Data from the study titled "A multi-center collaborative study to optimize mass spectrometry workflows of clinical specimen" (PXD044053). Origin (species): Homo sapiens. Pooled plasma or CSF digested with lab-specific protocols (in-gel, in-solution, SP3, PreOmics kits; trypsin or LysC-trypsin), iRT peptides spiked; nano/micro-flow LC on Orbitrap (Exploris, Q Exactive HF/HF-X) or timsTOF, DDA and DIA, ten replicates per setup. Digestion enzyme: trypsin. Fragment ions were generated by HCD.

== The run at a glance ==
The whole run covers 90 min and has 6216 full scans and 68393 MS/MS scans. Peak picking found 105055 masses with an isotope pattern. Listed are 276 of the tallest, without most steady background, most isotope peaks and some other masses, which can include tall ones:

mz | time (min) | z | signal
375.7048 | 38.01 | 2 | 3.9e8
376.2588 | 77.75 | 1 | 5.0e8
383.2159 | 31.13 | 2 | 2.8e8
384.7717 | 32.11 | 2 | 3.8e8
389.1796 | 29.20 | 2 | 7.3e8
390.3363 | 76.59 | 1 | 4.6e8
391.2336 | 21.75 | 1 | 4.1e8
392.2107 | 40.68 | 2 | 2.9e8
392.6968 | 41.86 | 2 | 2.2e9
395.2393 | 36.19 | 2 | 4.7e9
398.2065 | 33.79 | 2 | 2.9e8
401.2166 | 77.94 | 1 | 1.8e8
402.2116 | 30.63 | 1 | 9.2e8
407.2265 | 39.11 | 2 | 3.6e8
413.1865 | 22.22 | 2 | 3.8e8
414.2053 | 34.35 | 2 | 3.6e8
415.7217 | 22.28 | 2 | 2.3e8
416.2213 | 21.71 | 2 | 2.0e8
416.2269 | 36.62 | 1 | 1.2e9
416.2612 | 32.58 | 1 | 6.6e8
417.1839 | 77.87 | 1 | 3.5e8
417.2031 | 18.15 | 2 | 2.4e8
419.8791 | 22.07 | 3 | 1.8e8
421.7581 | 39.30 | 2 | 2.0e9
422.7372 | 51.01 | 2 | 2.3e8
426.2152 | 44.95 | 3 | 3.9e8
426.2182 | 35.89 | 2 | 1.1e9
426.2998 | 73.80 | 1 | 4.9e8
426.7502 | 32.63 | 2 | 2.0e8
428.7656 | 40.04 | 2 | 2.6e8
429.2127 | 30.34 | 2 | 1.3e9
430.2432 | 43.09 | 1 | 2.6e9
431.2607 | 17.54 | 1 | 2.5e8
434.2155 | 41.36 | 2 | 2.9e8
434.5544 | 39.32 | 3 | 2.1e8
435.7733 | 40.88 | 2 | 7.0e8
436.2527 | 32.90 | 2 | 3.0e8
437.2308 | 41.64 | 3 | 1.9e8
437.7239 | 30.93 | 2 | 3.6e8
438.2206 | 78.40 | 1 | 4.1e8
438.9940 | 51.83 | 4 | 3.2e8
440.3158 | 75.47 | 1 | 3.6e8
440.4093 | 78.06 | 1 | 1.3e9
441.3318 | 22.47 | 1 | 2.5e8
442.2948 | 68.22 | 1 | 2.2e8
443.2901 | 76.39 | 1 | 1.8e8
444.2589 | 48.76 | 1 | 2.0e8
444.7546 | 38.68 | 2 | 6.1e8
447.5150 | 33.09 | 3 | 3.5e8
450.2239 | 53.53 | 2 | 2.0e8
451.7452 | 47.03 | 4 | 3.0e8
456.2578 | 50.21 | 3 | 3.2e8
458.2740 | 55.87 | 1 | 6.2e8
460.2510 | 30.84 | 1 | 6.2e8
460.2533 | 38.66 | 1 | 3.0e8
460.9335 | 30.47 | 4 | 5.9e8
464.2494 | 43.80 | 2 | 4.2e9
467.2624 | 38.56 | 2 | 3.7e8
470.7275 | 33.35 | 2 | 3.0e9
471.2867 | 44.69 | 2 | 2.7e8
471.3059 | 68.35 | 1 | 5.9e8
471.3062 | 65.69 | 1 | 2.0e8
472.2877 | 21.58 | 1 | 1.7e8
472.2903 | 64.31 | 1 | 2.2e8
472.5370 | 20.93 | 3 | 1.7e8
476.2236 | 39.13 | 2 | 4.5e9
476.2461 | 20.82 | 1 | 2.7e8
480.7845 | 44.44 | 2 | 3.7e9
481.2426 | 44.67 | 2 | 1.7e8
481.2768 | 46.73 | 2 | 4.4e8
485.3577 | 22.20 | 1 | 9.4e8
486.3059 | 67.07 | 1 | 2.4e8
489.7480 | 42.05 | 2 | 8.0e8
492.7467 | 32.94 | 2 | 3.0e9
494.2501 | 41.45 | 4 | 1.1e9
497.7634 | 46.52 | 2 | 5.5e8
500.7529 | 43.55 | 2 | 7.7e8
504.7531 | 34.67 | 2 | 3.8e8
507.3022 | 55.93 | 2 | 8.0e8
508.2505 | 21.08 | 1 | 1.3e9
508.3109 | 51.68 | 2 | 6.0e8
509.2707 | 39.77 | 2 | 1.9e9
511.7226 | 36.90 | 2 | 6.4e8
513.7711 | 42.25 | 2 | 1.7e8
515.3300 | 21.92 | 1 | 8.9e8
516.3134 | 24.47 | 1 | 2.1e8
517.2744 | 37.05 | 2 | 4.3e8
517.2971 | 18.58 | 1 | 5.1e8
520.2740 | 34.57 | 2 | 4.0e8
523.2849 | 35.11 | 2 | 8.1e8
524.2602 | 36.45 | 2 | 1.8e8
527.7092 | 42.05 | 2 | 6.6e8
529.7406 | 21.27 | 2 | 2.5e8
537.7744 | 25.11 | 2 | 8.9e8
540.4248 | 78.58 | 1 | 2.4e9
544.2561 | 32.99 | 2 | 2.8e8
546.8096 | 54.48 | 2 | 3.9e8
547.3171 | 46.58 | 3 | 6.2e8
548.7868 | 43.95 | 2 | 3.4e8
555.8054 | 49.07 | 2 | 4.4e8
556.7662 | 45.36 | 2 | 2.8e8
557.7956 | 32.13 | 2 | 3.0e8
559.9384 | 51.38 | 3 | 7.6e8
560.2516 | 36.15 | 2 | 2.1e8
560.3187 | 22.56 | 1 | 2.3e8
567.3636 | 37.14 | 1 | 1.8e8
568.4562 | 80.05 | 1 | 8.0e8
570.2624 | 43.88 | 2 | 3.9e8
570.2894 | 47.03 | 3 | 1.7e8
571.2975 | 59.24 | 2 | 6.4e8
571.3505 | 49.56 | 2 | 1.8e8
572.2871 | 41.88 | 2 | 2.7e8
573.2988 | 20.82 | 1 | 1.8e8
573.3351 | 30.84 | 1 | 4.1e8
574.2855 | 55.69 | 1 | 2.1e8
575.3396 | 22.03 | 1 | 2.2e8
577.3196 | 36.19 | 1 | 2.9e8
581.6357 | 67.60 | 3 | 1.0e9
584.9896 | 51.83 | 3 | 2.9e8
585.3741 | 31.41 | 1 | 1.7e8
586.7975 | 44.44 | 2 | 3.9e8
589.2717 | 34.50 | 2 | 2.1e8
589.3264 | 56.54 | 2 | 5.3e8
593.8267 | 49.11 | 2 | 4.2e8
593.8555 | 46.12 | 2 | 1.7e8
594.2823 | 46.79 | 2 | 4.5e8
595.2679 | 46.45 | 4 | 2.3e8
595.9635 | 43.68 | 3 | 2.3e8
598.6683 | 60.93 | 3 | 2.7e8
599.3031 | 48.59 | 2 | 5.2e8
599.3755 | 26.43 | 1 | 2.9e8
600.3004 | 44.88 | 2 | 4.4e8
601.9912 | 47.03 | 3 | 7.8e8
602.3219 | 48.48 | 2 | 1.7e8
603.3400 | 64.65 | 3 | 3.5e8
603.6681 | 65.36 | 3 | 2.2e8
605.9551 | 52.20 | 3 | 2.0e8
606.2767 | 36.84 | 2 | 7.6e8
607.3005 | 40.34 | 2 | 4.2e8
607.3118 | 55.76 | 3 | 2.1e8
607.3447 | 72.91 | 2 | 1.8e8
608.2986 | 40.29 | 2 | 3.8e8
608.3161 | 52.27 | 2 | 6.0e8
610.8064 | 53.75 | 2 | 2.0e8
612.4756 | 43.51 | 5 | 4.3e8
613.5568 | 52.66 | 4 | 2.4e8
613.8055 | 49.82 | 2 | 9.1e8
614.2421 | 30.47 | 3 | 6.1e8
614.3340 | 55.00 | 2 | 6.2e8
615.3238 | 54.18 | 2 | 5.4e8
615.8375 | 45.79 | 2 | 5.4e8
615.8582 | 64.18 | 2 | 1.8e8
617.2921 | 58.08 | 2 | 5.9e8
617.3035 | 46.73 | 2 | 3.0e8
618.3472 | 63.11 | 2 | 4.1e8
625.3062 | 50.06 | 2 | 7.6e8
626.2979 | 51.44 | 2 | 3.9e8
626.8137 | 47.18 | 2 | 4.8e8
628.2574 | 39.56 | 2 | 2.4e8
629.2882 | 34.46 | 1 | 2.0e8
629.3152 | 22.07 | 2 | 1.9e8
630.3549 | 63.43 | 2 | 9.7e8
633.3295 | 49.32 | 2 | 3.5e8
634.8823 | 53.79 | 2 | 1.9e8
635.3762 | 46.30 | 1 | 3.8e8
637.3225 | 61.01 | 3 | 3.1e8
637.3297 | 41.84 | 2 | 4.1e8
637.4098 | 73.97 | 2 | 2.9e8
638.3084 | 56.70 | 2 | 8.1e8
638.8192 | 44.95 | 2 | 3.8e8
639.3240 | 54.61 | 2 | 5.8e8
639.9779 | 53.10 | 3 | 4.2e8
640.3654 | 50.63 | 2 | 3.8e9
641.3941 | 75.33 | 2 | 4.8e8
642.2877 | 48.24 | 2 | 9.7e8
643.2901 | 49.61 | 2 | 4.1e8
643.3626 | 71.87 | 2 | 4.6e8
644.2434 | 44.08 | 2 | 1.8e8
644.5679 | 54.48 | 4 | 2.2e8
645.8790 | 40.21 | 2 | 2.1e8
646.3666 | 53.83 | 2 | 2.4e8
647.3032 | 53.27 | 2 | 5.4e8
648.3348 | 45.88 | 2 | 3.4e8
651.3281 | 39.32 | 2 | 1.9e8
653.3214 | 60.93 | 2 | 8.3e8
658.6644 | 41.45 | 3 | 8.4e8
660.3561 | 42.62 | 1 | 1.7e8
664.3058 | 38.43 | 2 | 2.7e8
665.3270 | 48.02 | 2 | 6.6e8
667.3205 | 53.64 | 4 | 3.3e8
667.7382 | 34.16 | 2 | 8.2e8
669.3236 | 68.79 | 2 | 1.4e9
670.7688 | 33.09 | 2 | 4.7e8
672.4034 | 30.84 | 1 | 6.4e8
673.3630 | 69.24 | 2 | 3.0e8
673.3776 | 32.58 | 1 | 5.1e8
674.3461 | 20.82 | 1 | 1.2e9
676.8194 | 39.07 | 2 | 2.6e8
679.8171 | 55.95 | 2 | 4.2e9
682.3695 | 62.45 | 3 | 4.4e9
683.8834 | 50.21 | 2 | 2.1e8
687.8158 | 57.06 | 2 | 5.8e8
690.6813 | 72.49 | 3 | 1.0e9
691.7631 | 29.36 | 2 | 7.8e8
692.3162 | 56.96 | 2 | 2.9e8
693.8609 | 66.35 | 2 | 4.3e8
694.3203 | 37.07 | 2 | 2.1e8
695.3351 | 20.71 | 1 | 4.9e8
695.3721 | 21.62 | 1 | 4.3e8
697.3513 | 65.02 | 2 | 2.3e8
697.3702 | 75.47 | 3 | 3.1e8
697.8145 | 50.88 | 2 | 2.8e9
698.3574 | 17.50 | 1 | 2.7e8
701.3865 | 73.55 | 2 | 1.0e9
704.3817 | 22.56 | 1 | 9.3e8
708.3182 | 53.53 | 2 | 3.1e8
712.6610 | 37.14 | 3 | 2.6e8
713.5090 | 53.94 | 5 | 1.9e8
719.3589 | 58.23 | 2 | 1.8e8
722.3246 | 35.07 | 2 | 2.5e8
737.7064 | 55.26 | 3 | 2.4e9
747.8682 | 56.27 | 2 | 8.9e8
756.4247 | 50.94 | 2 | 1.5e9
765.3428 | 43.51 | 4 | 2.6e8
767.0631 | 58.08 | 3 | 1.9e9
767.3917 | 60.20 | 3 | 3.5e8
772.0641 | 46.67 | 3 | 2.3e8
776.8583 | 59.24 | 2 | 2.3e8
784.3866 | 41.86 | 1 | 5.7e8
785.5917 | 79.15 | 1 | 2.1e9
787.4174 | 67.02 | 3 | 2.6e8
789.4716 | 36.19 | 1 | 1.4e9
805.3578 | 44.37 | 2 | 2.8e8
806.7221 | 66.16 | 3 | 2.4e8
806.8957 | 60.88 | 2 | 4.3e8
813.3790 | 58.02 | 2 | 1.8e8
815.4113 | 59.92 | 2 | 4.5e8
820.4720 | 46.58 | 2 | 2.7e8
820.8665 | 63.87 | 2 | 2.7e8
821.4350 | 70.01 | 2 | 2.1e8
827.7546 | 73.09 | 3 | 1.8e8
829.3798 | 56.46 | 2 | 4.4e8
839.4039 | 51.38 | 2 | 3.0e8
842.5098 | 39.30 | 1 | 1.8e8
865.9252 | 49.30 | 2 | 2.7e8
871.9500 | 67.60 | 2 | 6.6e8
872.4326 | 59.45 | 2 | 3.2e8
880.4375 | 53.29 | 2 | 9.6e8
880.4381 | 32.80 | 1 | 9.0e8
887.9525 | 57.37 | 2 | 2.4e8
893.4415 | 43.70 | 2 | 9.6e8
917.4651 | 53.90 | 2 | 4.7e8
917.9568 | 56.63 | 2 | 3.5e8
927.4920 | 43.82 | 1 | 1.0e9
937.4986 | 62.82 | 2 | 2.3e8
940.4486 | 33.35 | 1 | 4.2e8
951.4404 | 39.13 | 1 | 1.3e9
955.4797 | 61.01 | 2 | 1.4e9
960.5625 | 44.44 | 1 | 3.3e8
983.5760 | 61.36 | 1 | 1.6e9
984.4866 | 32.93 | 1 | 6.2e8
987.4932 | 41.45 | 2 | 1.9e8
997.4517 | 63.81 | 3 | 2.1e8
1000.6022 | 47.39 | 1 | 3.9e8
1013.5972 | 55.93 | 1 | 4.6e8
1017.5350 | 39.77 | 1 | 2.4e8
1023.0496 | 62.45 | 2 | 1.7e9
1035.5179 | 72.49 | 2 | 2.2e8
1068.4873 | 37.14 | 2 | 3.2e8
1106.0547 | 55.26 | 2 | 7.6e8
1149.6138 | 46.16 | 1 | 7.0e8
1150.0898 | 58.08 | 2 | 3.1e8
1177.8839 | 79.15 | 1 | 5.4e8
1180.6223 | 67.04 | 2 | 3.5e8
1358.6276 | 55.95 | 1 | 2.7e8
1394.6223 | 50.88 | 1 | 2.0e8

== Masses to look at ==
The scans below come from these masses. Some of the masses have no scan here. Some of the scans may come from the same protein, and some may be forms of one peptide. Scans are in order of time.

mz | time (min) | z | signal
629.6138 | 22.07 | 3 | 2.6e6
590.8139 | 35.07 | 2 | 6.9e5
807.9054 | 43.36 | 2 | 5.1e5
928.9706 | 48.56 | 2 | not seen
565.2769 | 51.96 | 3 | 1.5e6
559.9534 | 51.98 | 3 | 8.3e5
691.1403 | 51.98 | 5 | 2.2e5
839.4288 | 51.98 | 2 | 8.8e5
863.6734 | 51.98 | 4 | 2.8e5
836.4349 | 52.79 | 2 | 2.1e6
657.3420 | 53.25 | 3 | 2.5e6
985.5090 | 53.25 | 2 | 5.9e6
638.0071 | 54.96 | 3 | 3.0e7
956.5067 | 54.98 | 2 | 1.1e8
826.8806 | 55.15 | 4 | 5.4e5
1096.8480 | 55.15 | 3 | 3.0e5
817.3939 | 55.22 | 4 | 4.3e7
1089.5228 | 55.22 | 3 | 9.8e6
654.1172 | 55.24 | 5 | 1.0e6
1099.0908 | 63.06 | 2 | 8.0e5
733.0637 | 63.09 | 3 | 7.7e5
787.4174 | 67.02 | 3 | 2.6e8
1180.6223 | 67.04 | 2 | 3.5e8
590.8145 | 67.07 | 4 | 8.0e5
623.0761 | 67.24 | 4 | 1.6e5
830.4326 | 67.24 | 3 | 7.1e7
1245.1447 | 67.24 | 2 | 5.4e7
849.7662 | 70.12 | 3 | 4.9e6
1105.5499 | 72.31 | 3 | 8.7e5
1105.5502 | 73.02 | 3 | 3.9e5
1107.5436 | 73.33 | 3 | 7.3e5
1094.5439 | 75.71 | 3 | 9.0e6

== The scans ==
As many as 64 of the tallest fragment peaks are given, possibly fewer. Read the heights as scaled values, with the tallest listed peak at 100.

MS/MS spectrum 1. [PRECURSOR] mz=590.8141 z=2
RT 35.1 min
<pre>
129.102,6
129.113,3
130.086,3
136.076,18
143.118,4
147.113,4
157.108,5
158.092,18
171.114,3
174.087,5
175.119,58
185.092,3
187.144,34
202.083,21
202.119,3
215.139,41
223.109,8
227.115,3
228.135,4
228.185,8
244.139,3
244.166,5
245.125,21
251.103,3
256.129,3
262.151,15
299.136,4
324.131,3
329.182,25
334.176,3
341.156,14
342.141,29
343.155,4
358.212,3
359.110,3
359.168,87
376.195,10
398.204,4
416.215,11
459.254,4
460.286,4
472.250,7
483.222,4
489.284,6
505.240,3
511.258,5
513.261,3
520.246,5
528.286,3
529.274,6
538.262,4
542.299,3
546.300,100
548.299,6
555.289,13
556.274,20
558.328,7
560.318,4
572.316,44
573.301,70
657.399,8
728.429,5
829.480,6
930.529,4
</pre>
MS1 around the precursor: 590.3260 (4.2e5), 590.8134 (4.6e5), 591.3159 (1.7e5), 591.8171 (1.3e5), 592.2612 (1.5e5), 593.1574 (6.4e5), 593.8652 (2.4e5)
Labelled peaks: y1 at 147.113, y2 at 244.166, y3 at 358.212, y4 at 459.254, y5 at 558.328, y6 at 657.399, y7 at 728.429, y8 at 829.480, y9 at 930.529, b2 at 251.103, y1-H2O at 129.102, y1-NH3 at 130.086, a2 at 223.109, imm. Y at 136.076
Best hit: YSTTAVVTNPK
Match probability: 90%
From: Transthyretin (TTR, P02766)

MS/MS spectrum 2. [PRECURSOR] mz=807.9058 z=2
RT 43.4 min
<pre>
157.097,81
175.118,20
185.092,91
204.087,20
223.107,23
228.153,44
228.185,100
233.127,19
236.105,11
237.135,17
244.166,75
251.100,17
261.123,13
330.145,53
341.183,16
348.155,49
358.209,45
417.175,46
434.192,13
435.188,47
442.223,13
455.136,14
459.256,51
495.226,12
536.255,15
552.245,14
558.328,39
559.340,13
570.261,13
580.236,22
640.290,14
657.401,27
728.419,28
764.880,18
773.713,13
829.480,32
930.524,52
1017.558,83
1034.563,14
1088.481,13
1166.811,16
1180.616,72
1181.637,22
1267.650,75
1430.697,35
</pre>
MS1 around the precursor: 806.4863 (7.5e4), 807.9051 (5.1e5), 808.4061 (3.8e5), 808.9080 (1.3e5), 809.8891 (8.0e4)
Compared with scan 1, the neutral mass is about 434.18 Da heavier. The peaks in common include scan 1's y2, y3, y4, y5, y6, y7, y8 and y9.
Labelled peaks: y2 at 244.166, y3 at 358.209, y4 at 459.256, y5 at 558.328, y6 at 657.401, y7 at 728.419, y8 at 829.480, y9 at 930.524, y10 at 1017.558, y11 at 1180.616, y12 at 1267.650, y13 at 1430.697, b2 at 185.092, b3 at 348.155, b4 at 435.188, y3-NH3 at 341.183, y4-NH3 at 442.223, b3-H2O at 330.145, b4-H2O at 417.175, b5-H2O at 580.236, a2 at 157.097, internal YS-CO at 223.107, internal PY-CO at 233.127, internal YS at 251.100, internal PY at 261.123
Best hit: SPYSYSTTAVVTNPK
Match probability: 99%
From: Transthyretin (TTR, P02766)

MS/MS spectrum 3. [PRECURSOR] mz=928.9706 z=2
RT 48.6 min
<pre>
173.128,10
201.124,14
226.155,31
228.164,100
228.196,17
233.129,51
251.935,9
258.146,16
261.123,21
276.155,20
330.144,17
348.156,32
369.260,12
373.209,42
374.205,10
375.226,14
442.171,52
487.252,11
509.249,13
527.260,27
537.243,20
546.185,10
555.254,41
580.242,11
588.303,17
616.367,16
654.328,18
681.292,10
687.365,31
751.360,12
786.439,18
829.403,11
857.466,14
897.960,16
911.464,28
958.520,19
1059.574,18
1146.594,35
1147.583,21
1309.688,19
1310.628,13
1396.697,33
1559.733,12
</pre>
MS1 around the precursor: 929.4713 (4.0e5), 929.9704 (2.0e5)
Labelled peaks: y2 at 276.155, y3 at 373.209, y4 at 487.252, y5 at 588.303, y6 at 687.365, y7 at 786.439, y8 at 857.466, y9 at 958.520, y10 at 1059.574, y11 at 1146.594, y12 at 1309.688, y13 at 1396.697, y14 at 1559.733, b2 at 201.124, y2-H2O at 258.146, a2 at 173.128, internal SPY-H2O at 330.144, internal SPY at 348.156
Best hit: LSPYSYSTTAVVTNPKE
Match probability: 99%
From: Transthyretin (TTR, P02766)

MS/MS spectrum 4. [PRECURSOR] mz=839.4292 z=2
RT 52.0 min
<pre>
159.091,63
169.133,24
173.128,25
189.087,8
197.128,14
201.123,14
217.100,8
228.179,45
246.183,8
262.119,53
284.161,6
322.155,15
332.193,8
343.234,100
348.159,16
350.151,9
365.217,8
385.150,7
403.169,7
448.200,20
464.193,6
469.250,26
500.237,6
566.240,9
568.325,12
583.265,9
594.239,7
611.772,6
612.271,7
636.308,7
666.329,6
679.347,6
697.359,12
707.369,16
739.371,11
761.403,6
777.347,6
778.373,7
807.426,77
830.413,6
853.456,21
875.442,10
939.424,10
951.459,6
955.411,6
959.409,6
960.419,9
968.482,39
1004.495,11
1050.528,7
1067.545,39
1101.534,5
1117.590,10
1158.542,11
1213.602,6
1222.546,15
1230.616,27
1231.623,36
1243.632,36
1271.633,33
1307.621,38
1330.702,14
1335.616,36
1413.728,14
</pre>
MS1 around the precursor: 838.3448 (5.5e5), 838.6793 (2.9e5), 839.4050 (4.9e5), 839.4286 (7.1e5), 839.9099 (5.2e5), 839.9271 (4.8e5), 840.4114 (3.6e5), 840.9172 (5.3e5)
Labelled peaks: y2 at 246.183, y3 at 343.234, y7 at 761.403, y8 at 875.442, y9 at 1004.495, y10 at 1117.590, y11 at 1231.623, y12 at 1330.702, y13 2+ at 739.371, b2 at 201.123, b3 at 348.159, b11 at 1222.546, b12 at 1335.616, y11-H2O at 1213.602, y13-CH4SO at 1413.728, y13-CH4SO 2+ at 707.369, b3-CH4SO at 284.161, b11-CH4SO at 1158.542, a2 at 173.128, a12 at 1307.621, p-CH4SO 2+ at 807.426, p-H2O 2+ at 830.413
Best hit: TVM[+15.9949]VNIENPEGIPVK plus a sodium ion in place of a proton (+21.982 Da), site not determined
Match probability: 90%
From: Complement C3 (C3, P01024)

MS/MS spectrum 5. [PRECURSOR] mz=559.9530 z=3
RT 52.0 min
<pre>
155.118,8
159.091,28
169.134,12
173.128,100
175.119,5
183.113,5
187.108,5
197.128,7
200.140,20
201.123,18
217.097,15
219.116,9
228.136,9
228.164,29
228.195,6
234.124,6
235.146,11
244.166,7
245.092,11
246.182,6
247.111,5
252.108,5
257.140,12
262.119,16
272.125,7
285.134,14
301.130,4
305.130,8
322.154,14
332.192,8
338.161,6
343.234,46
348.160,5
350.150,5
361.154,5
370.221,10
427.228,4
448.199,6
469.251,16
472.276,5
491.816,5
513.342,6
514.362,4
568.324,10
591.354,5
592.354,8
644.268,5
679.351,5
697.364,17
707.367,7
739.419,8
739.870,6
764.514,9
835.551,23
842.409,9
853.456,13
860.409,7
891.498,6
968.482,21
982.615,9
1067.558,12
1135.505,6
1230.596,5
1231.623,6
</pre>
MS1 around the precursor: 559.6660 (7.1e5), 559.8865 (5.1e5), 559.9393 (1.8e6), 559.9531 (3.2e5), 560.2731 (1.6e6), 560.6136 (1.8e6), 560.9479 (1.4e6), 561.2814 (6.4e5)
The same neutral mass as scan 4, at another charge and at about the same time. A modification may sit on another residue here, which would move the fragments between the two sites. The peaks in common include scan 4's b2, b3, y2, y3 and y11.
Labelled peaks: y2 at 246.182, y3 at 343.234, y5 at 513.342, y7 2+ at 370.221, y11 at 1231.623, b2 at 201.123, b3 at 348.160, b2-H2O at 183.113, a2 at 173.128, internal M[+15.9949]VN at 361.154
Best hit: TVM[+15.9949]VNIENPEGIPVK with a sodium ion in place of a proton (+21.982 Da); the site is not settled
Match probability: 90%
From: Complement C3 (C3, P01024)

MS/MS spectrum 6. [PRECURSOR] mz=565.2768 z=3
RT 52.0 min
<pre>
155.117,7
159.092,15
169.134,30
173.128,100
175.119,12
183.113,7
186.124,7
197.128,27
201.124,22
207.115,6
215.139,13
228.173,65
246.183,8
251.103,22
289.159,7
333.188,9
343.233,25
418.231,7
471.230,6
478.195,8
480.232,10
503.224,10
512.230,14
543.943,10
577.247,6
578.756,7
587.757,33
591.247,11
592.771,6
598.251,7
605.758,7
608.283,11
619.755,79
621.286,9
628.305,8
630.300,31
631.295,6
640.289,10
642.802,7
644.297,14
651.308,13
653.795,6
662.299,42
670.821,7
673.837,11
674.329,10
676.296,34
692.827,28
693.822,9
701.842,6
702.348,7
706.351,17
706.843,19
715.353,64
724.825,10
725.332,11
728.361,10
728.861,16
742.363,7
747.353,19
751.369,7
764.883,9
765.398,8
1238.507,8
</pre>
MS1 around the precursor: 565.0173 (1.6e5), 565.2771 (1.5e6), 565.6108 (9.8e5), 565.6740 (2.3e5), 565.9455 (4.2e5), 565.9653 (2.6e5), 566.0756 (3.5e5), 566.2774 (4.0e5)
Labelled peaks: y2 at 246.183, y3 at 343.233, y12 2+ at 673.837, y13 2+ at 747.353, b2 at 201.124, b11 at 1238.507, y2-H2O at 228.173, y13-CH4SO 2+ at 715.353, b2-H2O at 183.113, a2 at 173.128, p-CH4SO 3+ at 543.943
Best hit: TVM[+15.9949]VNIENPEGIPVK and a calcium ion in place of two protons (+37.947 Da), position not fixed by the fragments
Match probability: 25%
From: Complement C3 (C3, P01024), if the peptide is right

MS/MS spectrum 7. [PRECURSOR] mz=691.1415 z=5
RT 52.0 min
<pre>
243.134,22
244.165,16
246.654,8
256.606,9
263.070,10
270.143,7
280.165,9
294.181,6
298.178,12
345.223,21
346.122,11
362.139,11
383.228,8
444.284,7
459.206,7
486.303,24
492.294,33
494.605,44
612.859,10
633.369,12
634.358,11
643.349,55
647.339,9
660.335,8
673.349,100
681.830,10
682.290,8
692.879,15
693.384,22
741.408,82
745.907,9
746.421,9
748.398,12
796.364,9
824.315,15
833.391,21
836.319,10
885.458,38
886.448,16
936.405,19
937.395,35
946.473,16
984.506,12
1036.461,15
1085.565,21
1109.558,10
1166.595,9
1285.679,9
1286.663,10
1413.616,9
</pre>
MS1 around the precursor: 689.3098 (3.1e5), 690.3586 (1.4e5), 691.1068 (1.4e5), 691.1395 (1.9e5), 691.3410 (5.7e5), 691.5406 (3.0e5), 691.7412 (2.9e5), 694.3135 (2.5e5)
Labelled peaks: y4 at 486.303, y5 at 633.369, y6 at 748.398, y7 at 885.458, y9 at 1085.565, y11 at 1285.679, y11 2+ at 643.349, y12 2+ at 692.879, y13 2+ at 741.408, y13 3+ at 494.605, b2 at 243.134, b4 at 459.206, b7 at 836.319, b17 2+ at 936.405, internal PVT-H2O at 280.165, internal PVT at 298.178, internal ESE at 346.122, y12 2+ isotope at 693.384
Best hit: LESEETM[+15.9949]VLEAHDAQGDVPVTVTVHDFPGK[+57.0215]K
Match probability: 35%
From: Complement C3 (C3, P01024), if the peptide is right

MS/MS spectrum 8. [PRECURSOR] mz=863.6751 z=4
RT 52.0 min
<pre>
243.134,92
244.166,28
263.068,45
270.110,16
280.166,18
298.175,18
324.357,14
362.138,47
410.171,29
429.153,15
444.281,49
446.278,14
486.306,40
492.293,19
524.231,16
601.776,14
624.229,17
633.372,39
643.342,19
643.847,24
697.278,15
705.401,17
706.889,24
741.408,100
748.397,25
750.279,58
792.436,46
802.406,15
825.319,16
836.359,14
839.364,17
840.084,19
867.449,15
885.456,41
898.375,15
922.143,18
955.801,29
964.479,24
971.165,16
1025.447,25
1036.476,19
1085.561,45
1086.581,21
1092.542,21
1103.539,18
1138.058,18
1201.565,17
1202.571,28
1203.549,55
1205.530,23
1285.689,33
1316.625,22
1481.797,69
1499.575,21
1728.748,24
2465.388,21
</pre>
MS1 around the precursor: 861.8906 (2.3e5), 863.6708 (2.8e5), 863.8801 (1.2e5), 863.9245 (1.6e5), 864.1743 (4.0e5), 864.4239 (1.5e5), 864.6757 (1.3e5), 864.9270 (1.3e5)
Labelled peaks: y4 at 486.306, y5 at 633.372, y6 at 748.397, y7 at 885.456, y11 at 1285.689, y11 2+ at 643.342, y13 at 1481.797, y13 2+ at 741.408, b2 at 243.134, y7-H2O at 867.449, b19-H2O 2+ at 1025.447, internal PVT-H2O at 280.166, internal PVT at 298.175, y11 2+ isotope at 643.847
Best hit: LESEETM[+15.9949]VLEAHDAQGDVPVTVTVHDFPGK[+57.0215]K
Match probability: 35%
From: Complement C3 (C3, P01024), if the peptide is right

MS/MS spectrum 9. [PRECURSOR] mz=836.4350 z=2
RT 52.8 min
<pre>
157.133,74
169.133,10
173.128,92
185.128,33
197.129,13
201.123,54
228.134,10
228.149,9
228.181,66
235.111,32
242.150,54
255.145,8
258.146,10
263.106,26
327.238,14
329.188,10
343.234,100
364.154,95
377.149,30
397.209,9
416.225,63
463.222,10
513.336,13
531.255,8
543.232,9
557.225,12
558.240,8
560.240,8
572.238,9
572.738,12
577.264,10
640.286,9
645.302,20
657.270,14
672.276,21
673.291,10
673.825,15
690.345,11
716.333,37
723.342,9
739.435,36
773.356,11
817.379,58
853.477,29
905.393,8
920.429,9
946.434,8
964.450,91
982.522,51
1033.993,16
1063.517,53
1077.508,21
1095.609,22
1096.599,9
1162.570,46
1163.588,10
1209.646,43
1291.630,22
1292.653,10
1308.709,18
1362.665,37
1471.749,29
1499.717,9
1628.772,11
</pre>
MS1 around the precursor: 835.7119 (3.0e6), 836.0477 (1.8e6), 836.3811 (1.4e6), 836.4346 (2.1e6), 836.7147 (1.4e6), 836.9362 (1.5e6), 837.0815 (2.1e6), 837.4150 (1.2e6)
Compared with scan 5, this peptide measures about 5.98 Da lighter. The peaks in common include that scan's b2, y3 and y5.
Labelled peaks: y3 at 343.234, y5 at 513.336, y7 at 739.435, y8 at 853.477, y9 at 982.522, y10 at 1095.609, y11 at 1209.646, y12 at 1308.709, y13 at 1471.749, b2 at 201.123, b3 at 364.154, b4 at 463.222, b5 at 577.264, b6 at 690.345, b5-NH3 at 560.240, a2 at 173.128, internal M[+31.9898]VN at 377.149, internal PEGI at 397.209
Best hit: TVM[+31.9898]VNIENPEGIPVK
Match probability: 90%
From: Complement C3 (C3, P01024)

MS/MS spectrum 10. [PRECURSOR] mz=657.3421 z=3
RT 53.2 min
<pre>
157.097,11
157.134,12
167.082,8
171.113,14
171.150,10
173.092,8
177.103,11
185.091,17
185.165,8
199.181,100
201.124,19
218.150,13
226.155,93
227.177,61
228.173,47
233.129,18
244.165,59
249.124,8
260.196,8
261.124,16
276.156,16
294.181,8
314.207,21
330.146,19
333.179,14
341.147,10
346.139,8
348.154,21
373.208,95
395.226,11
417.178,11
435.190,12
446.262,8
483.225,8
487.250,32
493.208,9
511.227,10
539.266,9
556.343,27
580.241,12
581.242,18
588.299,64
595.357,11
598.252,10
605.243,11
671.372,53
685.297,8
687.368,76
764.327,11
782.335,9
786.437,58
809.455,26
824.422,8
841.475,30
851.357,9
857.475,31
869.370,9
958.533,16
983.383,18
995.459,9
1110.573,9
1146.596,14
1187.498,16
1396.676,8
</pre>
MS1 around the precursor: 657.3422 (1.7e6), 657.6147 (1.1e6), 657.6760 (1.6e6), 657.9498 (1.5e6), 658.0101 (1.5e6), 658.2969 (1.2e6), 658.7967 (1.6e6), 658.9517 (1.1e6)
Against scan 3, this peptide measures about 113.08 Da heavier. The peaks in common include that scan's y3, y4, y5, y6, y7, y8, y9 and y11. Shifted by that mass: that scan's b2 to 314.207 (b3 here).
Labelled peaks: y2 at 276.156, y3 at 373.208, y4 at 487.250, y5 at 588.299, y6 at 687.368, y7 at 786.437, y8 at 857.475, y9 at 958.533, y11 at 1146.596, b2 at 227.177, b3 at 314.207, b7 at 824.422, a2 at 199.181, internal SP-CO at 157.097, internal SP-H2O at 167.082, internal AV at 171.113, internal TA at 173.092, internal SP at 185.091, internal LS at 201.124, internal PK at 226.155, internal PY-CO at 233.129, internal PY at 261.124, internal SPY-H2O at 330.146, internal SPY at 348.154, internal SPYS at 435.190, internal PYSYS at 598.252
Best hit: LLSPYSYSTTAVVTNPKE
Match probability: 99%
From: Transthyretin (TTR, P02766)

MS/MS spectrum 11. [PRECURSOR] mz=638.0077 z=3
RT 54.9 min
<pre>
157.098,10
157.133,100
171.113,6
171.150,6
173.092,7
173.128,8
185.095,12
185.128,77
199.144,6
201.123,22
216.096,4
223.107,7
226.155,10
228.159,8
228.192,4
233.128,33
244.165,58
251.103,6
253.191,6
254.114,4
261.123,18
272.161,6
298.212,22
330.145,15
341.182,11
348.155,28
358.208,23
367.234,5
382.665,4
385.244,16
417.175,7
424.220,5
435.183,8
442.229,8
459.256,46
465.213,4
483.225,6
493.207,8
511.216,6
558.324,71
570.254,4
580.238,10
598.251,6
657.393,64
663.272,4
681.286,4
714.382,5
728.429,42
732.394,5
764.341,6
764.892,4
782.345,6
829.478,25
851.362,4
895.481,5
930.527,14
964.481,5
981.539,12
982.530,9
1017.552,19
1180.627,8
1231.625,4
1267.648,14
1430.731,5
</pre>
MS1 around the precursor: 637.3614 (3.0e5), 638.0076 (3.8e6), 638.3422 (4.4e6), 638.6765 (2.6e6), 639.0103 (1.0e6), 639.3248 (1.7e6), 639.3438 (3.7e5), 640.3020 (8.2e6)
Compared with scan 2, the neutral mass is about 297.20 Da heavier. The peaks in common include scan 2's y5, y6, y7, y8, y9, y10, y11 and y12. Shifted by that mass: scan 2's b4 to 732.394 (b7 here).
Labelled peaks: y2 at 244.165, y3 at 358.208, y4 at 459.256, y5 at 558.324, y6 at 657.393, y7 at 728.429, y8 at 829.478, y9 at 930.527, y10 at 1017.552, y11 at 1180.627, y12 at 1267.648, b2 at 185.128, b3 at 298.212, b4 at 385.244, b7 at 732.394, y2-H2O at 226.155, y3-NH3 at 341.182, y4-NH3 at 442.229, b4-H2O at 367.234, b7-H2O at 714.382, b9-H2O at 964.481, a2 at 157.133, internal AV at 171.113, internal VV-CO at 171.150, internal TA at 173.092, internal LS-CO at 173.128, internal VV at 199.144, internal LS at 201.123, internal TN at 216.096, internal YS-CO at 223.107, internal PY-CO at 233.128, internal YS at 251.103, internal PY at 261.123, internal TAV at 272.161, internal SPY-H2O at 330.145, internal SPY at 348.155, internal PYSY at 511.216, internal PYSYS at 598.251
Best hit: ALLSPYSYSTTAVVTNPK
Match probability: 99%
From: Transthyretin (TTR, P02766)

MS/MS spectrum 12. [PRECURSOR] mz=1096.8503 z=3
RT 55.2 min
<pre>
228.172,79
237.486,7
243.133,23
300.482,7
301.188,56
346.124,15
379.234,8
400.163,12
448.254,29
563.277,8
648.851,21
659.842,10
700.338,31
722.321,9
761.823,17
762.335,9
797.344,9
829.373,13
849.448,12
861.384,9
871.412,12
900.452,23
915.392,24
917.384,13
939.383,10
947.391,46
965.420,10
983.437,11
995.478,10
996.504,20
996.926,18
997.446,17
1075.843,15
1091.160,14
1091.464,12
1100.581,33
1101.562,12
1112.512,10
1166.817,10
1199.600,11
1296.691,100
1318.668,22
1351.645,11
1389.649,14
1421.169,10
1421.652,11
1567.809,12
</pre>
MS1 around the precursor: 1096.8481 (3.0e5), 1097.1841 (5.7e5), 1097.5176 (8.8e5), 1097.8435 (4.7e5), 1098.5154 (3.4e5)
Labelled peaks: y3 at 301.188, y4 at 448.254, y5 at 563.277, y6 at 700.338, y8 at 900.452, y10 at 1100.581, y12 at 1296.691, y12 2+ at 648.851, y15 at 1567.809, b2 at 243.133, b13 2+ at 761.823, b14 2+ at 797.344, b15 2+ at 861.384, b17 2+ at 947.391, b18 2+ at 996.926, b26 2+ at 1421.169, b8-H2O at 939.383, p-NH3 3+ at 1091.160, internal HDF at 400.163
Best hit: LESEETM[+15.9949]VLEAHDAQGDVPVTVTVHDFPGK with a sodium ion in place of a proton (+21.982 Da) (unlocalised)
Match probability: 40%
From: Complement C3 (C3, P01024), if the peptide is right

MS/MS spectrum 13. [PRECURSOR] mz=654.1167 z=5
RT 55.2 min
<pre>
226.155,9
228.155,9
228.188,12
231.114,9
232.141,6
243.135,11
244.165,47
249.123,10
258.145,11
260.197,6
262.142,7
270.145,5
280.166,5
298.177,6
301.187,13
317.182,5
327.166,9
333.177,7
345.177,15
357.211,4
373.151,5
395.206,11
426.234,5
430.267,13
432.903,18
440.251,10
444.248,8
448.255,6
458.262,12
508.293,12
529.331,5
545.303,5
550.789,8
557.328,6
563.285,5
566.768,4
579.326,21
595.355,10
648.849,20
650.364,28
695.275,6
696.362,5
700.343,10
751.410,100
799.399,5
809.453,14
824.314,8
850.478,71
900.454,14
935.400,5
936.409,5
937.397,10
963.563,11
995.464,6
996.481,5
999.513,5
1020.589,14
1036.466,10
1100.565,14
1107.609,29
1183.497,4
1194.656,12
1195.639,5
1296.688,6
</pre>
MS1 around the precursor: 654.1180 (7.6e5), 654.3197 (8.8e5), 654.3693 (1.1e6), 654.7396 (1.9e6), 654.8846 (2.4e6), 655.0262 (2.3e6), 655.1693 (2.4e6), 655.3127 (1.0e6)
Labelled peaks: y3 at 301.187, y4 at 448.255, y5 at 563.285, y6 at 700.343, y7 at 799.399, y8 at 900.454, y9 at 999.513, y10 at 1100.565, y10 2+ at 550.789, y12 at 1296.688, y12 2+ at 648.849, y12 3+ at 432.903, b2 at 243.135, b8 at 935.400, b17 2+ at 936.409
Best hit: LESEETM[+15.9949]VLEAHDAQGDVPVTVTVHDFPGK
Match probability: 90%
From: Complement C3 (C3, P01024)
Probable second peptide in the scan: LSSGLVTAALYGR (2+, m/z 654.37): y2 at 232.141, b4 at 345.177, y3 at 395.206, b5 at 458.262, b6 at 557.328, y5 at 579.326, y6 at 650.364, y7 at 751.410, y8 at 850.478, y9 at 963.563, y10 at 1020.589, y11 at 1107.609

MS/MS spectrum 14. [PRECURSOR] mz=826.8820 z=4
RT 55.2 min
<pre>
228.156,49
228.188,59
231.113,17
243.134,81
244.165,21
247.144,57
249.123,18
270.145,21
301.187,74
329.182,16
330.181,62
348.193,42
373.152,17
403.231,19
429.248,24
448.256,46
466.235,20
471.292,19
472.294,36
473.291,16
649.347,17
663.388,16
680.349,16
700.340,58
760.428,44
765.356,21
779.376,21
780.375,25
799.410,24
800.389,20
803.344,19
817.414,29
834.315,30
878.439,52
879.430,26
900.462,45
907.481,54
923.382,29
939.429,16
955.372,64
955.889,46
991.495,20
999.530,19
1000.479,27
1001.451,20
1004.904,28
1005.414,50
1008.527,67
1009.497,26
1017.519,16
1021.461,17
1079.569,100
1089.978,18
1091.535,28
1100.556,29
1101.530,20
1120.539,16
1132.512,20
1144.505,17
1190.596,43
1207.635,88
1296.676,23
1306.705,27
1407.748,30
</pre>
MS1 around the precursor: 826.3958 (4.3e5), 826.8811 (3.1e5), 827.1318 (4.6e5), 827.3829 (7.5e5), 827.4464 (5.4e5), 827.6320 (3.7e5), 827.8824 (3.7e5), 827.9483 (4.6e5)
Labelled peaks: y3 at 301.187, y4 at 448.256, y6 at 700.340, y7 at 799.410, y8 at 900.462, y9 at 999.530, y10 at 1100.556, y12 at 1296.676, y28 3+ at 1021.461, b2 at 243.134, b17 2+ at 955.372, b18 2+ at 1004.904, y21-NH3 2+ at 1101.530, b21-H2O 2+ at 1144.505, b18 2+ isotope at 1005.414
Best hit: LESEETM[+15.9949]VLEAHDAQGDVPVTVTVHDFPGK, carrying a potassium ion in place of a proton (+37.956 Da) at an undetermined site
Match probability: 40%
From: Complement C3 (C3, P01024), if the peptide is right

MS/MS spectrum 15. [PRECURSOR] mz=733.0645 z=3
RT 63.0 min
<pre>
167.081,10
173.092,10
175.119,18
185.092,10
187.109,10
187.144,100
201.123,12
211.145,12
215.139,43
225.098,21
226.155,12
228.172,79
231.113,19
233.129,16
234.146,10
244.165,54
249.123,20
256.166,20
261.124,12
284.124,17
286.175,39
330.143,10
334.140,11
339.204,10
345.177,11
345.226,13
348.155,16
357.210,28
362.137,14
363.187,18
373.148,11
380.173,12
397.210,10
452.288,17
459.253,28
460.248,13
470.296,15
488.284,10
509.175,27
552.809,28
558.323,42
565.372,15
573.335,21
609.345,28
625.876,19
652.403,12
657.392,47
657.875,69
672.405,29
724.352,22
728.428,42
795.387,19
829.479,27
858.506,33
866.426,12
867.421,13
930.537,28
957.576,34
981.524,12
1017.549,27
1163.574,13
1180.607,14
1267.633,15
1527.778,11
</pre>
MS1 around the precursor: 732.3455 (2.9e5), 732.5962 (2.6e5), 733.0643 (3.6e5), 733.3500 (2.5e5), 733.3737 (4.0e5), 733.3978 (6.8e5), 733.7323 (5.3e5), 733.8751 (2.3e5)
Against scan 11, the neutral mass is about 285.17 Da heavier. Shared peaks include scan 11's y2, y4, y5, y6, y7 and y8. Moved by the same mass: that scan's b2 to 470.296 (b5 here), b7 to 1017.549 (b10 here).
Labelled peaks: y2 at 244.165, y4 at 459.253, y5 at 558.323, y6 at 657.392, y7 at 728.428, y8 at 829.479, y14 at 1527.778, b2 at 215.139, b3 at 286.175, b4 at 357.210, b5 at 470.296, b9 at 930.537, b10 at 1017.549, b11 at 1180.607, b12 at 1267.633, y2-H2O at 226.155, y11-NH3 at 1163.574, b4-H2O at 339.204, b5-H2O at 452.288, b6-H2O at 565.372, b7-H2O at 652.403, a2 at 187.144, internal SP-H2O at 167.081, internal TA at 173.092, internal SP at 185.092, internal LS at 201.123, internal PY-CO at 233.129, internal IAA at 256.166, internal PY at 261.124, internal SPY-H2O at 330.143, internal SPY at 348.155
Best hit: TIAALLSPYSYSTTAVVTNPK
Match probability: 99%
From: Transthyretin (TTR, P02766)

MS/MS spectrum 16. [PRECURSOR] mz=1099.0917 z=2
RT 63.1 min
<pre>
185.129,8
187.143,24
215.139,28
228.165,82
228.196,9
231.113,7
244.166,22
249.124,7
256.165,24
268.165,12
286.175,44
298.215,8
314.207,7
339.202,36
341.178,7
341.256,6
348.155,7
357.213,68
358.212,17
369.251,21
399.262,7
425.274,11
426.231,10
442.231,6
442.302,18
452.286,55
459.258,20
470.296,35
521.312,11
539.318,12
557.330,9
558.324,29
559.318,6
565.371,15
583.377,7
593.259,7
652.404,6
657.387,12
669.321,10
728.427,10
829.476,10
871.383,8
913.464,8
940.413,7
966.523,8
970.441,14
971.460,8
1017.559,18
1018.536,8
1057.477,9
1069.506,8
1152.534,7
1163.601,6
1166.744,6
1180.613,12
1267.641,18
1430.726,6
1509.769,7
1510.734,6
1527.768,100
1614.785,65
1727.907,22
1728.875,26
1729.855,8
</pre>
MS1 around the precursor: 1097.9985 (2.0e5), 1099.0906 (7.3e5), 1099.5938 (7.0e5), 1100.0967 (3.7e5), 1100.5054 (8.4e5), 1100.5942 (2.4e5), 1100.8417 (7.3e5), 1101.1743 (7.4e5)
The same neutral mass as scan 15, at another charge and at about the same time. Shared peaks include that scan's b12, y2, y4, y5, y6, y7, y8 and y14.
Labelled peaks: y2 at 244.166, y3 at 358.212, y4 at 459.258, y5 at 558.324, y6 at 657.387, y7 at 728.427, y8 at 829.476, y13 at 1430.726, y14 at 1527.768, y15 at 1614.785, y16 at 1727.907, b2 at 215.139, b3 at 286.175, b4 at 357.213, b5 at 470.296, b6 at 583.377, b10 at 1017.559, b11 at 1180.613, b12 at 1267.641, y3-NH3 at 341.178, y4-NH3 at 442.231, y11-NH3 at 1163.601, y14-H2O at 1509.769, y14-NH3 at 1510.734, b3-H2O at 268.165, b4-H2O at 339.202, b5-H2O at 452.286, b6-H2O at 565.371, b7-H2O at 652.404, a2 at 187.143, a5 at 442.302, internal IA at 185.129, internal IAA at 256.165, internal LLS at 314.207, internal SPY at 348.155, internal IAAL at 369.251
Best hit: TIAALLSPYSYSTTAVVTNPK
Match probability: 99%
From: Transthyretin (TTR, P02766)

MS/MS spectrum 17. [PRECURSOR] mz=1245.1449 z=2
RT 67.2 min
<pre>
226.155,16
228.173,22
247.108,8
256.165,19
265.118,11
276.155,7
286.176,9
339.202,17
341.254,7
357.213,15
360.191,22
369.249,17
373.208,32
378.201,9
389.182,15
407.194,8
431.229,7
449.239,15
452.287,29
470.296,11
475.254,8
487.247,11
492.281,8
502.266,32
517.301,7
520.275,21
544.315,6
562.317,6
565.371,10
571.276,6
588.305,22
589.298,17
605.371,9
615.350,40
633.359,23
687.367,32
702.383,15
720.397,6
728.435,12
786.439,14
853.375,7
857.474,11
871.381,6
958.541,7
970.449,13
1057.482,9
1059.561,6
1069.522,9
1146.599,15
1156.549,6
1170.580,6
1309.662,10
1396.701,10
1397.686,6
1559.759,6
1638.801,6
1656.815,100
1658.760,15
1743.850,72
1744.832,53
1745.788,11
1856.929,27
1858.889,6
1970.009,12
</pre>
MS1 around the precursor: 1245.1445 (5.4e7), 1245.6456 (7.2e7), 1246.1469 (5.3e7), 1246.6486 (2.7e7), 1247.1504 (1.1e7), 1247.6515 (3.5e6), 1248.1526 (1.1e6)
Relative to scan 10, the neutral mass is about 519.27 Da heavier. Shared peaks include scan 10's y2, y3, y4, y5, y6, y7, y8 and y11.
Labelled peaks: y2 at 276.155, y3 at 373.208, y4 at 487.247, y5 at 588.305, y6 at 687.367, y7 at 786.439, y8 at 857.474, y10 at 1059.561, y11 at 1146.599, y12 at 1309.662, y13 at 1396.701, y14 at 1559.759, y15 at 1656.815, y16 at 1743.850, y17 at 1856.929, y18 at 1970.009, b2 at 265.118, b3 at 378.201, b4 at 449.239, b5 at 520.275, b6 at 633.359, y5-NH3 at 571.276, y15-H2O at 1638.801, b2-H2O at 247.108, b3-H2O at 360.191, b4-H2O at 431.229, b5-H2O at 502.266, b6-H2O at 615.350, b7-H2O at 728.435, a5 at 492.281, internal PK at 226.155, internal IAA at 256.165, internal TIA at 286.176, internal TIAA at 357.213, internal IAAL at 369.249
Best hit: YTIAALLSPYSYSTTAVVTNPKE
Match probability: 99%
From: Transthyretin (TTR, P02766)

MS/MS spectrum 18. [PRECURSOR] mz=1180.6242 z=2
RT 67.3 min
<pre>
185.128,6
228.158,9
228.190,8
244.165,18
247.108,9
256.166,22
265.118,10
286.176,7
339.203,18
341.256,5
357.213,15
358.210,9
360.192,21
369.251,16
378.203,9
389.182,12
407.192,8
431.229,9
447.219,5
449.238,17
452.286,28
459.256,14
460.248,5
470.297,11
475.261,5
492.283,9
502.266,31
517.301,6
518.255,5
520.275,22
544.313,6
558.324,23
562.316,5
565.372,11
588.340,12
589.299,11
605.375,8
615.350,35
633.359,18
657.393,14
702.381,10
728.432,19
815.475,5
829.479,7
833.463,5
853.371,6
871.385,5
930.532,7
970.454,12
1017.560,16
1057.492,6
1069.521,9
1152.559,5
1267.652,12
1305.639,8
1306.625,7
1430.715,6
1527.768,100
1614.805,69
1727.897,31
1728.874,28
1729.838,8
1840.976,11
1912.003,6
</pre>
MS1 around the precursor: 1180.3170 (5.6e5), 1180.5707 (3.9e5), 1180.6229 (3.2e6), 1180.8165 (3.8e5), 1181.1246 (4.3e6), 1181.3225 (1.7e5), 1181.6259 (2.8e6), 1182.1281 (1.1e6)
Compared with scan 17, this peptide measures about 129.04 Da lighter. Shared peaks include scan 17's b2, b3, b4, b5 and b6. Shifted by that mass: that scan's y3 to 244.165 (y2 here), y4 to 358.210 (y3 here), y5 to 459.256 (y4 here), y6 to 558.324 (y5 here), y7 to 657.393 (y6 here).
Labelled peaks: y2 at 244.165, y3 at 358.210, y4 at 459.256, y5 at 558.324, y6 at 657.393, y7 at 728.432, y8 at 829.479, y10 at 1017.560, y12 at 1267.652, y14 at 1527.768, y15 at 1614.805, y16 at 1727.897, y17 at 1840.976, y18 at 1912.003, b2 at 265.118, b3 at 378.203, b4 at 449.238, b5 at 520.275, b6 at 633.359, b9 at 930.532, b13 at 1430.715, b2-H2O at 247.108, b3-H2O at 360.192, b4-H2O at 431.229, b5-H2O at 502.266, b6-H2O at 615.350, b8-H2O at 815.475, a5 at 492.283, internal IA at 185.128, internal IAA at 256.166, internal TIA at 286.176, internal TIAA at 357.213, internal IAAL at 369.251
Best hit: YTIAALLSPYSYSTTAVVTNPK
Match probability: 99%
From: Transthyretin (TTR, P02766)

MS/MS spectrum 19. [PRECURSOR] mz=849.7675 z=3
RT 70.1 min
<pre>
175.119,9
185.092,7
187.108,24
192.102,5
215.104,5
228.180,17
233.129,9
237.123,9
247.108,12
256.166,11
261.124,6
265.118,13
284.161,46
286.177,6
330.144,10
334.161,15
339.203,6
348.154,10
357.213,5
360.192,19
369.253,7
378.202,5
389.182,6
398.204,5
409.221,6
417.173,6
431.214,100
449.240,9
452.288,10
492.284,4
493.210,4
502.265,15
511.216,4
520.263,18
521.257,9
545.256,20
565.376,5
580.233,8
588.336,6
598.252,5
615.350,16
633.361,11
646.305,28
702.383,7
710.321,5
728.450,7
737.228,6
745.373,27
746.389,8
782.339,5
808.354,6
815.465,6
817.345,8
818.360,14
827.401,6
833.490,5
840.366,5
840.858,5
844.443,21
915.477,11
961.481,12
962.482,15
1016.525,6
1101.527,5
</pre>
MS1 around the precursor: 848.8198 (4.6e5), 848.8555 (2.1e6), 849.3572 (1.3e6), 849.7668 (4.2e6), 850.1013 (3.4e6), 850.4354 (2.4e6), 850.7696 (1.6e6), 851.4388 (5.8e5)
Relative to scan 17, this peptide measures about 58.01 Da heavier. Shared peaks include that scan's b2, b3, b4 and b6. Moved by the same mass: that scan's y2 to 334.161, y3 to 431.214, y4 to 545.256, y5 to 646.305, y6 to 745.373.
Labelled peaks: y2 at 334.161, y3 at 431.214, y4 at 545.256, y5 at 646.305, y6 at 745.373, y7 at 844.443, y8 at 915.477, y9 at 1016.525, b2 at 265.118, b3 at 378.202, b4 at 449.240, b6 at 633.361, b2-H2O at 247.108, b3-H2O at 360.192, b5-H2O at 502.265, b6-H2O at 615.350, b8-H2O at 815.465, a2 at 237.123, internal SP at 185.092, internal PY-CO at 233.129, internal IAA at 256.166, internal PY at 261.124, internal PK[+58.0055] at 284.161, internal TIA at 286.177, internal SPY-H2O at 330.144, internal SPY at 348.154, internal TIAA at 357.213, internal IAAL at 369.253, internal NPK[+58.0055] at 398.204, internal PYSY at 511.216, internal PYSYS at 598.252
Best hit: YTIAALLSPYSYSTTAVVTNPK[+58.0055]E
Match probability: 75%
From: Transthyretin (TTR, P02766), if the peptide is right

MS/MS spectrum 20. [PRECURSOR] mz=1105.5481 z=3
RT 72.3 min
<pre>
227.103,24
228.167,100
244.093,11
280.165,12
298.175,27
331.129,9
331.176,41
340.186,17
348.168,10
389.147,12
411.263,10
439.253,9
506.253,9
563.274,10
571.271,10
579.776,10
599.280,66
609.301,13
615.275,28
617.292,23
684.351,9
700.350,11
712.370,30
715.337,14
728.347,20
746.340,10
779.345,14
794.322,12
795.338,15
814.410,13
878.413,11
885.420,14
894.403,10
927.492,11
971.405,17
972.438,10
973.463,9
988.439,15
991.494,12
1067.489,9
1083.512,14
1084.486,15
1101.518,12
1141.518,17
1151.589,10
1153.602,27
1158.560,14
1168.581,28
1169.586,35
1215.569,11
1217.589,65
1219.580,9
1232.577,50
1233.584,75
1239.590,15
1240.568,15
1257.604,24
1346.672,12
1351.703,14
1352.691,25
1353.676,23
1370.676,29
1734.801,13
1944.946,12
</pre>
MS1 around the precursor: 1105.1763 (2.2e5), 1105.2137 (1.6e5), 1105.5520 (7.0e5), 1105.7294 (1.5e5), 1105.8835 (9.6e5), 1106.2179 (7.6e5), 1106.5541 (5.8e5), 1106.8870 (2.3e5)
Labelled peaks: y6 at 779.345, y7 at 878.413, y8 at 991.494, y10 at 1233.584, y10 2+ at 617.292, y11 at 1346.672, y14 at 1734.801, y16 at 1944.946, b2 at 244.093, b3 at 331.129, b7 at 746.340, b9 at 988.439, b10 at 1101.518, b11 at 1158.560, b12 at 1257.604, b13 at 1370.676, y10-CH4SO at 1169.586, y10-H2O at 1215.569, b9-NH3 at 971.405, b10-H2O at 1083.512, b10-NH3 at 1084.486, b11-NH3 at 1141.518, b12-H2O at 1239.590, b12-NH3 at 1240.568, b13-H2O at 1352.691, b13-NH3 at 1353.676, internal PLS-H2O at 280.165, internal PLS at 298.175, internal SWD at 389.147, internal PLSWD at 599.280
Best hit: QDSLSSQNQLGVLPLSWDIP[+15.9949]ELVNM[+15.9949]GQWK
Match probability: 50%
Close rivals: QDSLSSQNQLGVLPLSWDIP[+15.9949]ELVNMGQW[+15.9949]K (confidence 10%)
The peaks do not settle the modification site.
From: Complement C3 (C3, P01024), if the peptide is right

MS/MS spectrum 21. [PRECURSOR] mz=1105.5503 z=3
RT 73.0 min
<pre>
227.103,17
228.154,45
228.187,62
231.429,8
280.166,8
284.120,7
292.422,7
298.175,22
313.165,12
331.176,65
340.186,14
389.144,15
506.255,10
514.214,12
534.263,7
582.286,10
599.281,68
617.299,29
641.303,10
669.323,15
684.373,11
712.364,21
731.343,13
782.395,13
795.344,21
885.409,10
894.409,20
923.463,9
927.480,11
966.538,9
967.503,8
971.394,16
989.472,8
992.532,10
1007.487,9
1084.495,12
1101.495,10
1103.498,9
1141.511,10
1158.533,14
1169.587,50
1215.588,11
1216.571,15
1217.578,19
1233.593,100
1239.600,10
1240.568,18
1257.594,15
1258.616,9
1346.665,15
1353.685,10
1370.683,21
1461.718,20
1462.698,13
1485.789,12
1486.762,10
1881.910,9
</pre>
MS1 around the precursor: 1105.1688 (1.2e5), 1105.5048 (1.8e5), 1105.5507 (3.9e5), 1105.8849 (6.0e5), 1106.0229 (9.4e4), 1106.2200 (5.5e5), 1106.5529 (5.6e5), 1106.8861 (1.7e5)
Labelled peaks: y4 at 534.263, y6 at 795.344, y7 at 894.409, y8 at 1007.487, y10 at 1233.593, y10 2+ at 617.299, y11 at 1346.665, y12 at 1461.718, y12 2+ at 731.343, b10 at 1101.495, b11 at 1158.533, b12 at 1257.594, b13 at 1370.683, y2-H2O at 331.176, y10-CH4SO at 1169.587, y10-H2O at 1215.588, y10-NH3 at 1216.571, b5-NH3 at 514.214, b9-NH3 at 971.394, b10-NH3 at 1084.495, b11-NH3 at 1141.511, b12-H2O at 1239.600, b12-NH3 at 1240.568, b13-NH3 at 1353.685, internal PLS-H2O at 280.166, internal PLS at 298.175, internal IPE at 340.186, internal SWD at 389.144, internal PLSWD at 599.281, internal PLSWDI at 712.364, y10-NH3 isotope at 1217.578
Best hit: QDSLSSQNQLGVLPLSWDIPELVNM[+15.9949]GQW[+15.9949]K
Match probability: 40%
From: Complement C3 (C3, P01024), if the peptide is right

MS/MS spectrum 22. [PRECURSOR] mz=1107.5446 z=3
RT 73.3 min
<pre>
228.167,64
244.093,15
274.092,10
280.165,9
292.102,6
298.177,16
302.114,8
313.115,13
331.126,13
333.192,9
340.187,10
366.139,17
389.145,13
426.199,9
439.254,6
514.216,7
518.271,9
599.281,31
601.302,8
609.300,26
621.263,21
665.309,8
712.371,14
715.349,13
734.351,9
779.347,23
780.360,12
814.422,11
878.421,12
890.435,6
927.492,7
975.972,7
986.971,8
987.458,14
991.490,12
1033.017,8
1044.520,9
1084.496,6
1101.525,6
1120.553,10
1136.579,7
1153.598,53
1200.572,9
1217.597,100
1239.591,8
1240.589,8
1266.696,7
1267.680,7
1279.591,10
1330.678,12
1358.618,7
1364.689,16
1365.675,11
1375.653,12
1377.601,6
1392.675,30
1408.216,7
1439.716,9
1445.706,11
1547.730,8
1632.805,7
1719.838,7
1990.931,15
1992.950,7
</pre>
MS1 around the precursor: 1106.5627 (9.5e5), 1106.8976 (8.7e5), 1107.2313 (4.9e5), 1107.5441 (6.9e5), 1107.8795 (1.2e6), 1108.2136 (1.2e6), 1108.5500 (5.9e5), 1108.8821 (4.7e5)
Labelled peaks: -
Best hit: no peptide assigned

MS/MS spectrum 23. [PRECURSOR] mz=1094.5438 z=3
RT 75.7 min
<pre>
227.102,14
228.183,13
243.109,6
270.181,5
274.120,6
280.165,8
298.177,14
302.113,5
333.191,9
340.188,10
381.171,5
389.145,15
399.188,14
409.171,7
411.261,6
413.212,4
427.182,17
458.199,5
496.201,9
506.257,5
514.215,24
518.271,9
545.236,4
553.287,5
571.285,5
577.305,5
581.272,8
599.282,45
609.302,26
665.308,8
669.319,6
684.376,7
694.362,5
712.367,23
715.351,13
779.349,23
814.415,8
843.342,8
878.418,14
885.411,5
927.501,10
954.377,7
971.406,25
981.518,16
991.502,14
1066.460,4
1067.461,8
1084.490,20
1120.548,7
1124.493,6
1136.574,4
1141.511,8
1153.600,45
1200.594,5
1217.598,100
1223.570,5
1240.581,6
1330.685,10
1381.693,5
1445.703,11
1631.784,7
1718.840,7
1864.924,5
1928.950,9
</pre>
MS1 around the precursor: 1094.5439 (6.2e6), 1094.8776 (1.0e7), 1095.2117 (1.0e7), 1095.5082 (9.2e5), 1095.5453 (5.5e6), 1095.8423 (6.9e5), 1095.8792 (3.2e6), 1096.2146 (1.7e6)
Labelled peaks: y2 at 333.191, y4 at 518.271, y5 at 665.308, y6 at 779.349, y7 at 878.418, y8 at 991.502, y9 at 1120.548, y10 at 1217.598, y10 2+ at 609.302, y11 at 1330.685, y12 at 1445.703, y13 at 1631.784, y16 at 1928.950, b4 at 427.182, b5 at 514.215, b8 at 843.342, b9 at 971.406, b10 at 1084.490, b11 at 1141.511, b12 at 1240.581, y6-CH4SO at 715.351, y7-CH4SO at 814.415, y8-CH4SO at 927.501, y10-CH4SO at 1153.600, y10-CH4SO 2+ at 577.305, b4-H2O at 409.171, b5-H2O at 496.201, b9-NH3 at 954.377, b10-NH3 at 1067.461, b11-NH3 at 1124.493, a4 at 399.188, internal PE at 227.102, internal QN at 243.109, internal LGV at 270.181, internal SW at 274.120, internal PLS-H2O at 280.165, internal PLS at 298.177, internal WD at 302.113, internal IPE at 340.188, internal SWD at 389.145, internal LPLS at 411.261, internal NQLG at 413.212, internal SQNQ at 458.199, internal PLSWD at 599.282, internal PLSWDI at 712.367
Best hit: [-17.0265]-QDSLSSQNQLGVLPLSWDIPELVNM[+15.9949]GQWK
Match probability: 99%
From: Complement C3 (C3, P01024)

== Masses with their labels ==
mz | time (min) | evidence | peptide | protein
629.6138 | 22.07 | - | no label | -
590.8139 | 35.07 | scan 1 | YSTTAVVTNPK | TTR
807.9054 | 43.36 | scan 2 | SPYSYSTTAVVTNPK | TTR
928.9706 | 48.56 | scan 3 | LSPYSYSTTAVVTNPKE | TTR
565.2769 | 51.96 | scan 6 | TVM[+15.9949]VNIENPEGIPVK + a calcium ion in place of two protons (+37.947 Da) (site open) (only a guess) | C3, if the peptide is right
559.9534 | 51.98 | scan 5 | TVM[+15.9949]VNIENPEGIPVK with a sodium ion in place of a proton (+21.982 Da) (unlocalised) | C3
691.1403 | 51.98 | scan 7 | LESEETM[+15.9949]VLEAHDAQGDVPVTVTVHDFPGK[+57.0215]K (only a guess) | C3, if the peptide is right
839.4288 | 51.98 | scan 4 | TVM[+15.9949]VNIENPEGIPVK + a sodium ion in place of a proton (+21.982 Da) (site open) | C3
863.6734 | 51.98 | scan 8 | LESEETM[+15.9949]VLEAHDAQGDVPVTVTVHDFPGK[+57.0215]K (only a guess) | C3, if the peptide is right
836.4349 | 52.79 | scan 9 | TVM[+31.9898]VNIENPEGIPVK | C3
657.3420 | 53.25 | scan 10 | LLSPYSYSTTAVVTNPKE | TTR
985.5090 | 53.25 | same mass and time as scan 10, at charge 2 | LLSPYSYSTTAVVTNPKE | TTR
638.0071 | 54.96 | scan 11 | ALLSPYSYSTTAVVTNPK | TTR
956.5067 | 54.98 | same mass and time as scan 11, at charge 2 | ALLSPYSYSTTAVVTNPK | TTR
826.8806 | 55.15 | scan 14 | LESEETM[+15.9949]VLEAHDAQGDVPVTVTVHDFPGK and a potassium ion in place of a proton (+37.956 Da), position not fixed by the fragments (only a guess) | C3, if the peptide is right
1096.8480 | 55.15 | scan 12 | LESEETM[+15.9949]VLEAHDAQGDVPVTVTVHDFPGK + a sodium ion in place of a proton (+21.982 Da) (site open) (only a guess) | C3, if the peptide is right
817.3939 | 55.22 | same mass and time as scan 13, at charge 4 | LESEETM[+15.9949]VLEAHDAQGDVPVTVTVHDFPGK | C3
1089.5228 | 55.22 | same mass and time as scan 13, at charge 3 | LESEETM[+15.9949]VLEAHDAQGDVPVTVTVHDFPGK | C3
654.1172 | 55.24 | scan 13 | LESEETM[+15.9949]VLEAHDAQGDVPVTVTVHDFPGK | C3
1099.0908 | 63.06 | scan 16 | TIAALLSPYSYSTTAVVTNPK | TTR
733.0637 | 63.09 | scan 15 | TIAALLSPYSYSTTAVVTNPK | TTR
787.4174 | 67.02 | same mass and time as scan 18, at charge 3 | YTIAALLSPYSYSTTAVVTNPK | TTR
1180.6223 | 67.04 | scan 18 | YTIAALLSPYSYSTTAVVTNPK | TTR
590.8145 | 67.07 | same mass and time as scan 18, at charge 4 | YTIAALLSPYSYSTTAVVTNPK | TTR
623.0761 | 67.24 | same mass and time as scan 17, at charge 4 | YTIAALLSPYSYSTTAVVTNPKE | TTR
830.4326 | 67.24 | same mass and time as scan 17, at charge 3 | YTIAALLSPYSYSTTAVVTNPKE | TTR
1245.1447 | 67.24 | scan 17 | YTIAALLSPYSYSTTAVVTNPKE | TTR
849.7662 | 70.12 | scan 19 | YTIAALLSPYSYSTTAVVTNPK[+58.0055]E (uncertain) | TTR, if the peptide is right
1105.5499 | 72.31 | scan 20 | QDSLSSQNQLGVLPLSWDIP[+15.9949]ELVNM[+15.9949]GQWK (uncertain) | C3, if the peptide is right
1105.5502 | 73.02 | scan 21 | QDSLSSQNQLGVLPLSWDIPELVNM[+15.9949]GQW[+15.9949]K (only a guess) | C3, if the peptide is right
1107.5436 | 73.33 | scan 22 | no label | -
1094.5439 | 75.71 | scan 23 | [-17.0265]-QDSLSSQNQLGVLPLSWDIPELVNM[+15.9949]GQWK | C3

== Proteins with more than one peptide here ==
- Scans 1, 2, 3, 10, 11, 15, 16, 17 and 18: 8 peptides of Transthyretin (TTR, P02766). These scans cover residues 125-147 of its 147 residues. Scan 19 may belong here too.
- Scans 4, 5, 9, 13 and 23: 3 peptides of Complement C3 (C3, P01024). These scans cover residues 36-65 and 162-205 of its 1663 residues. Scans 6, 7, 8, 12, 14, 20 and 21 may belong here too.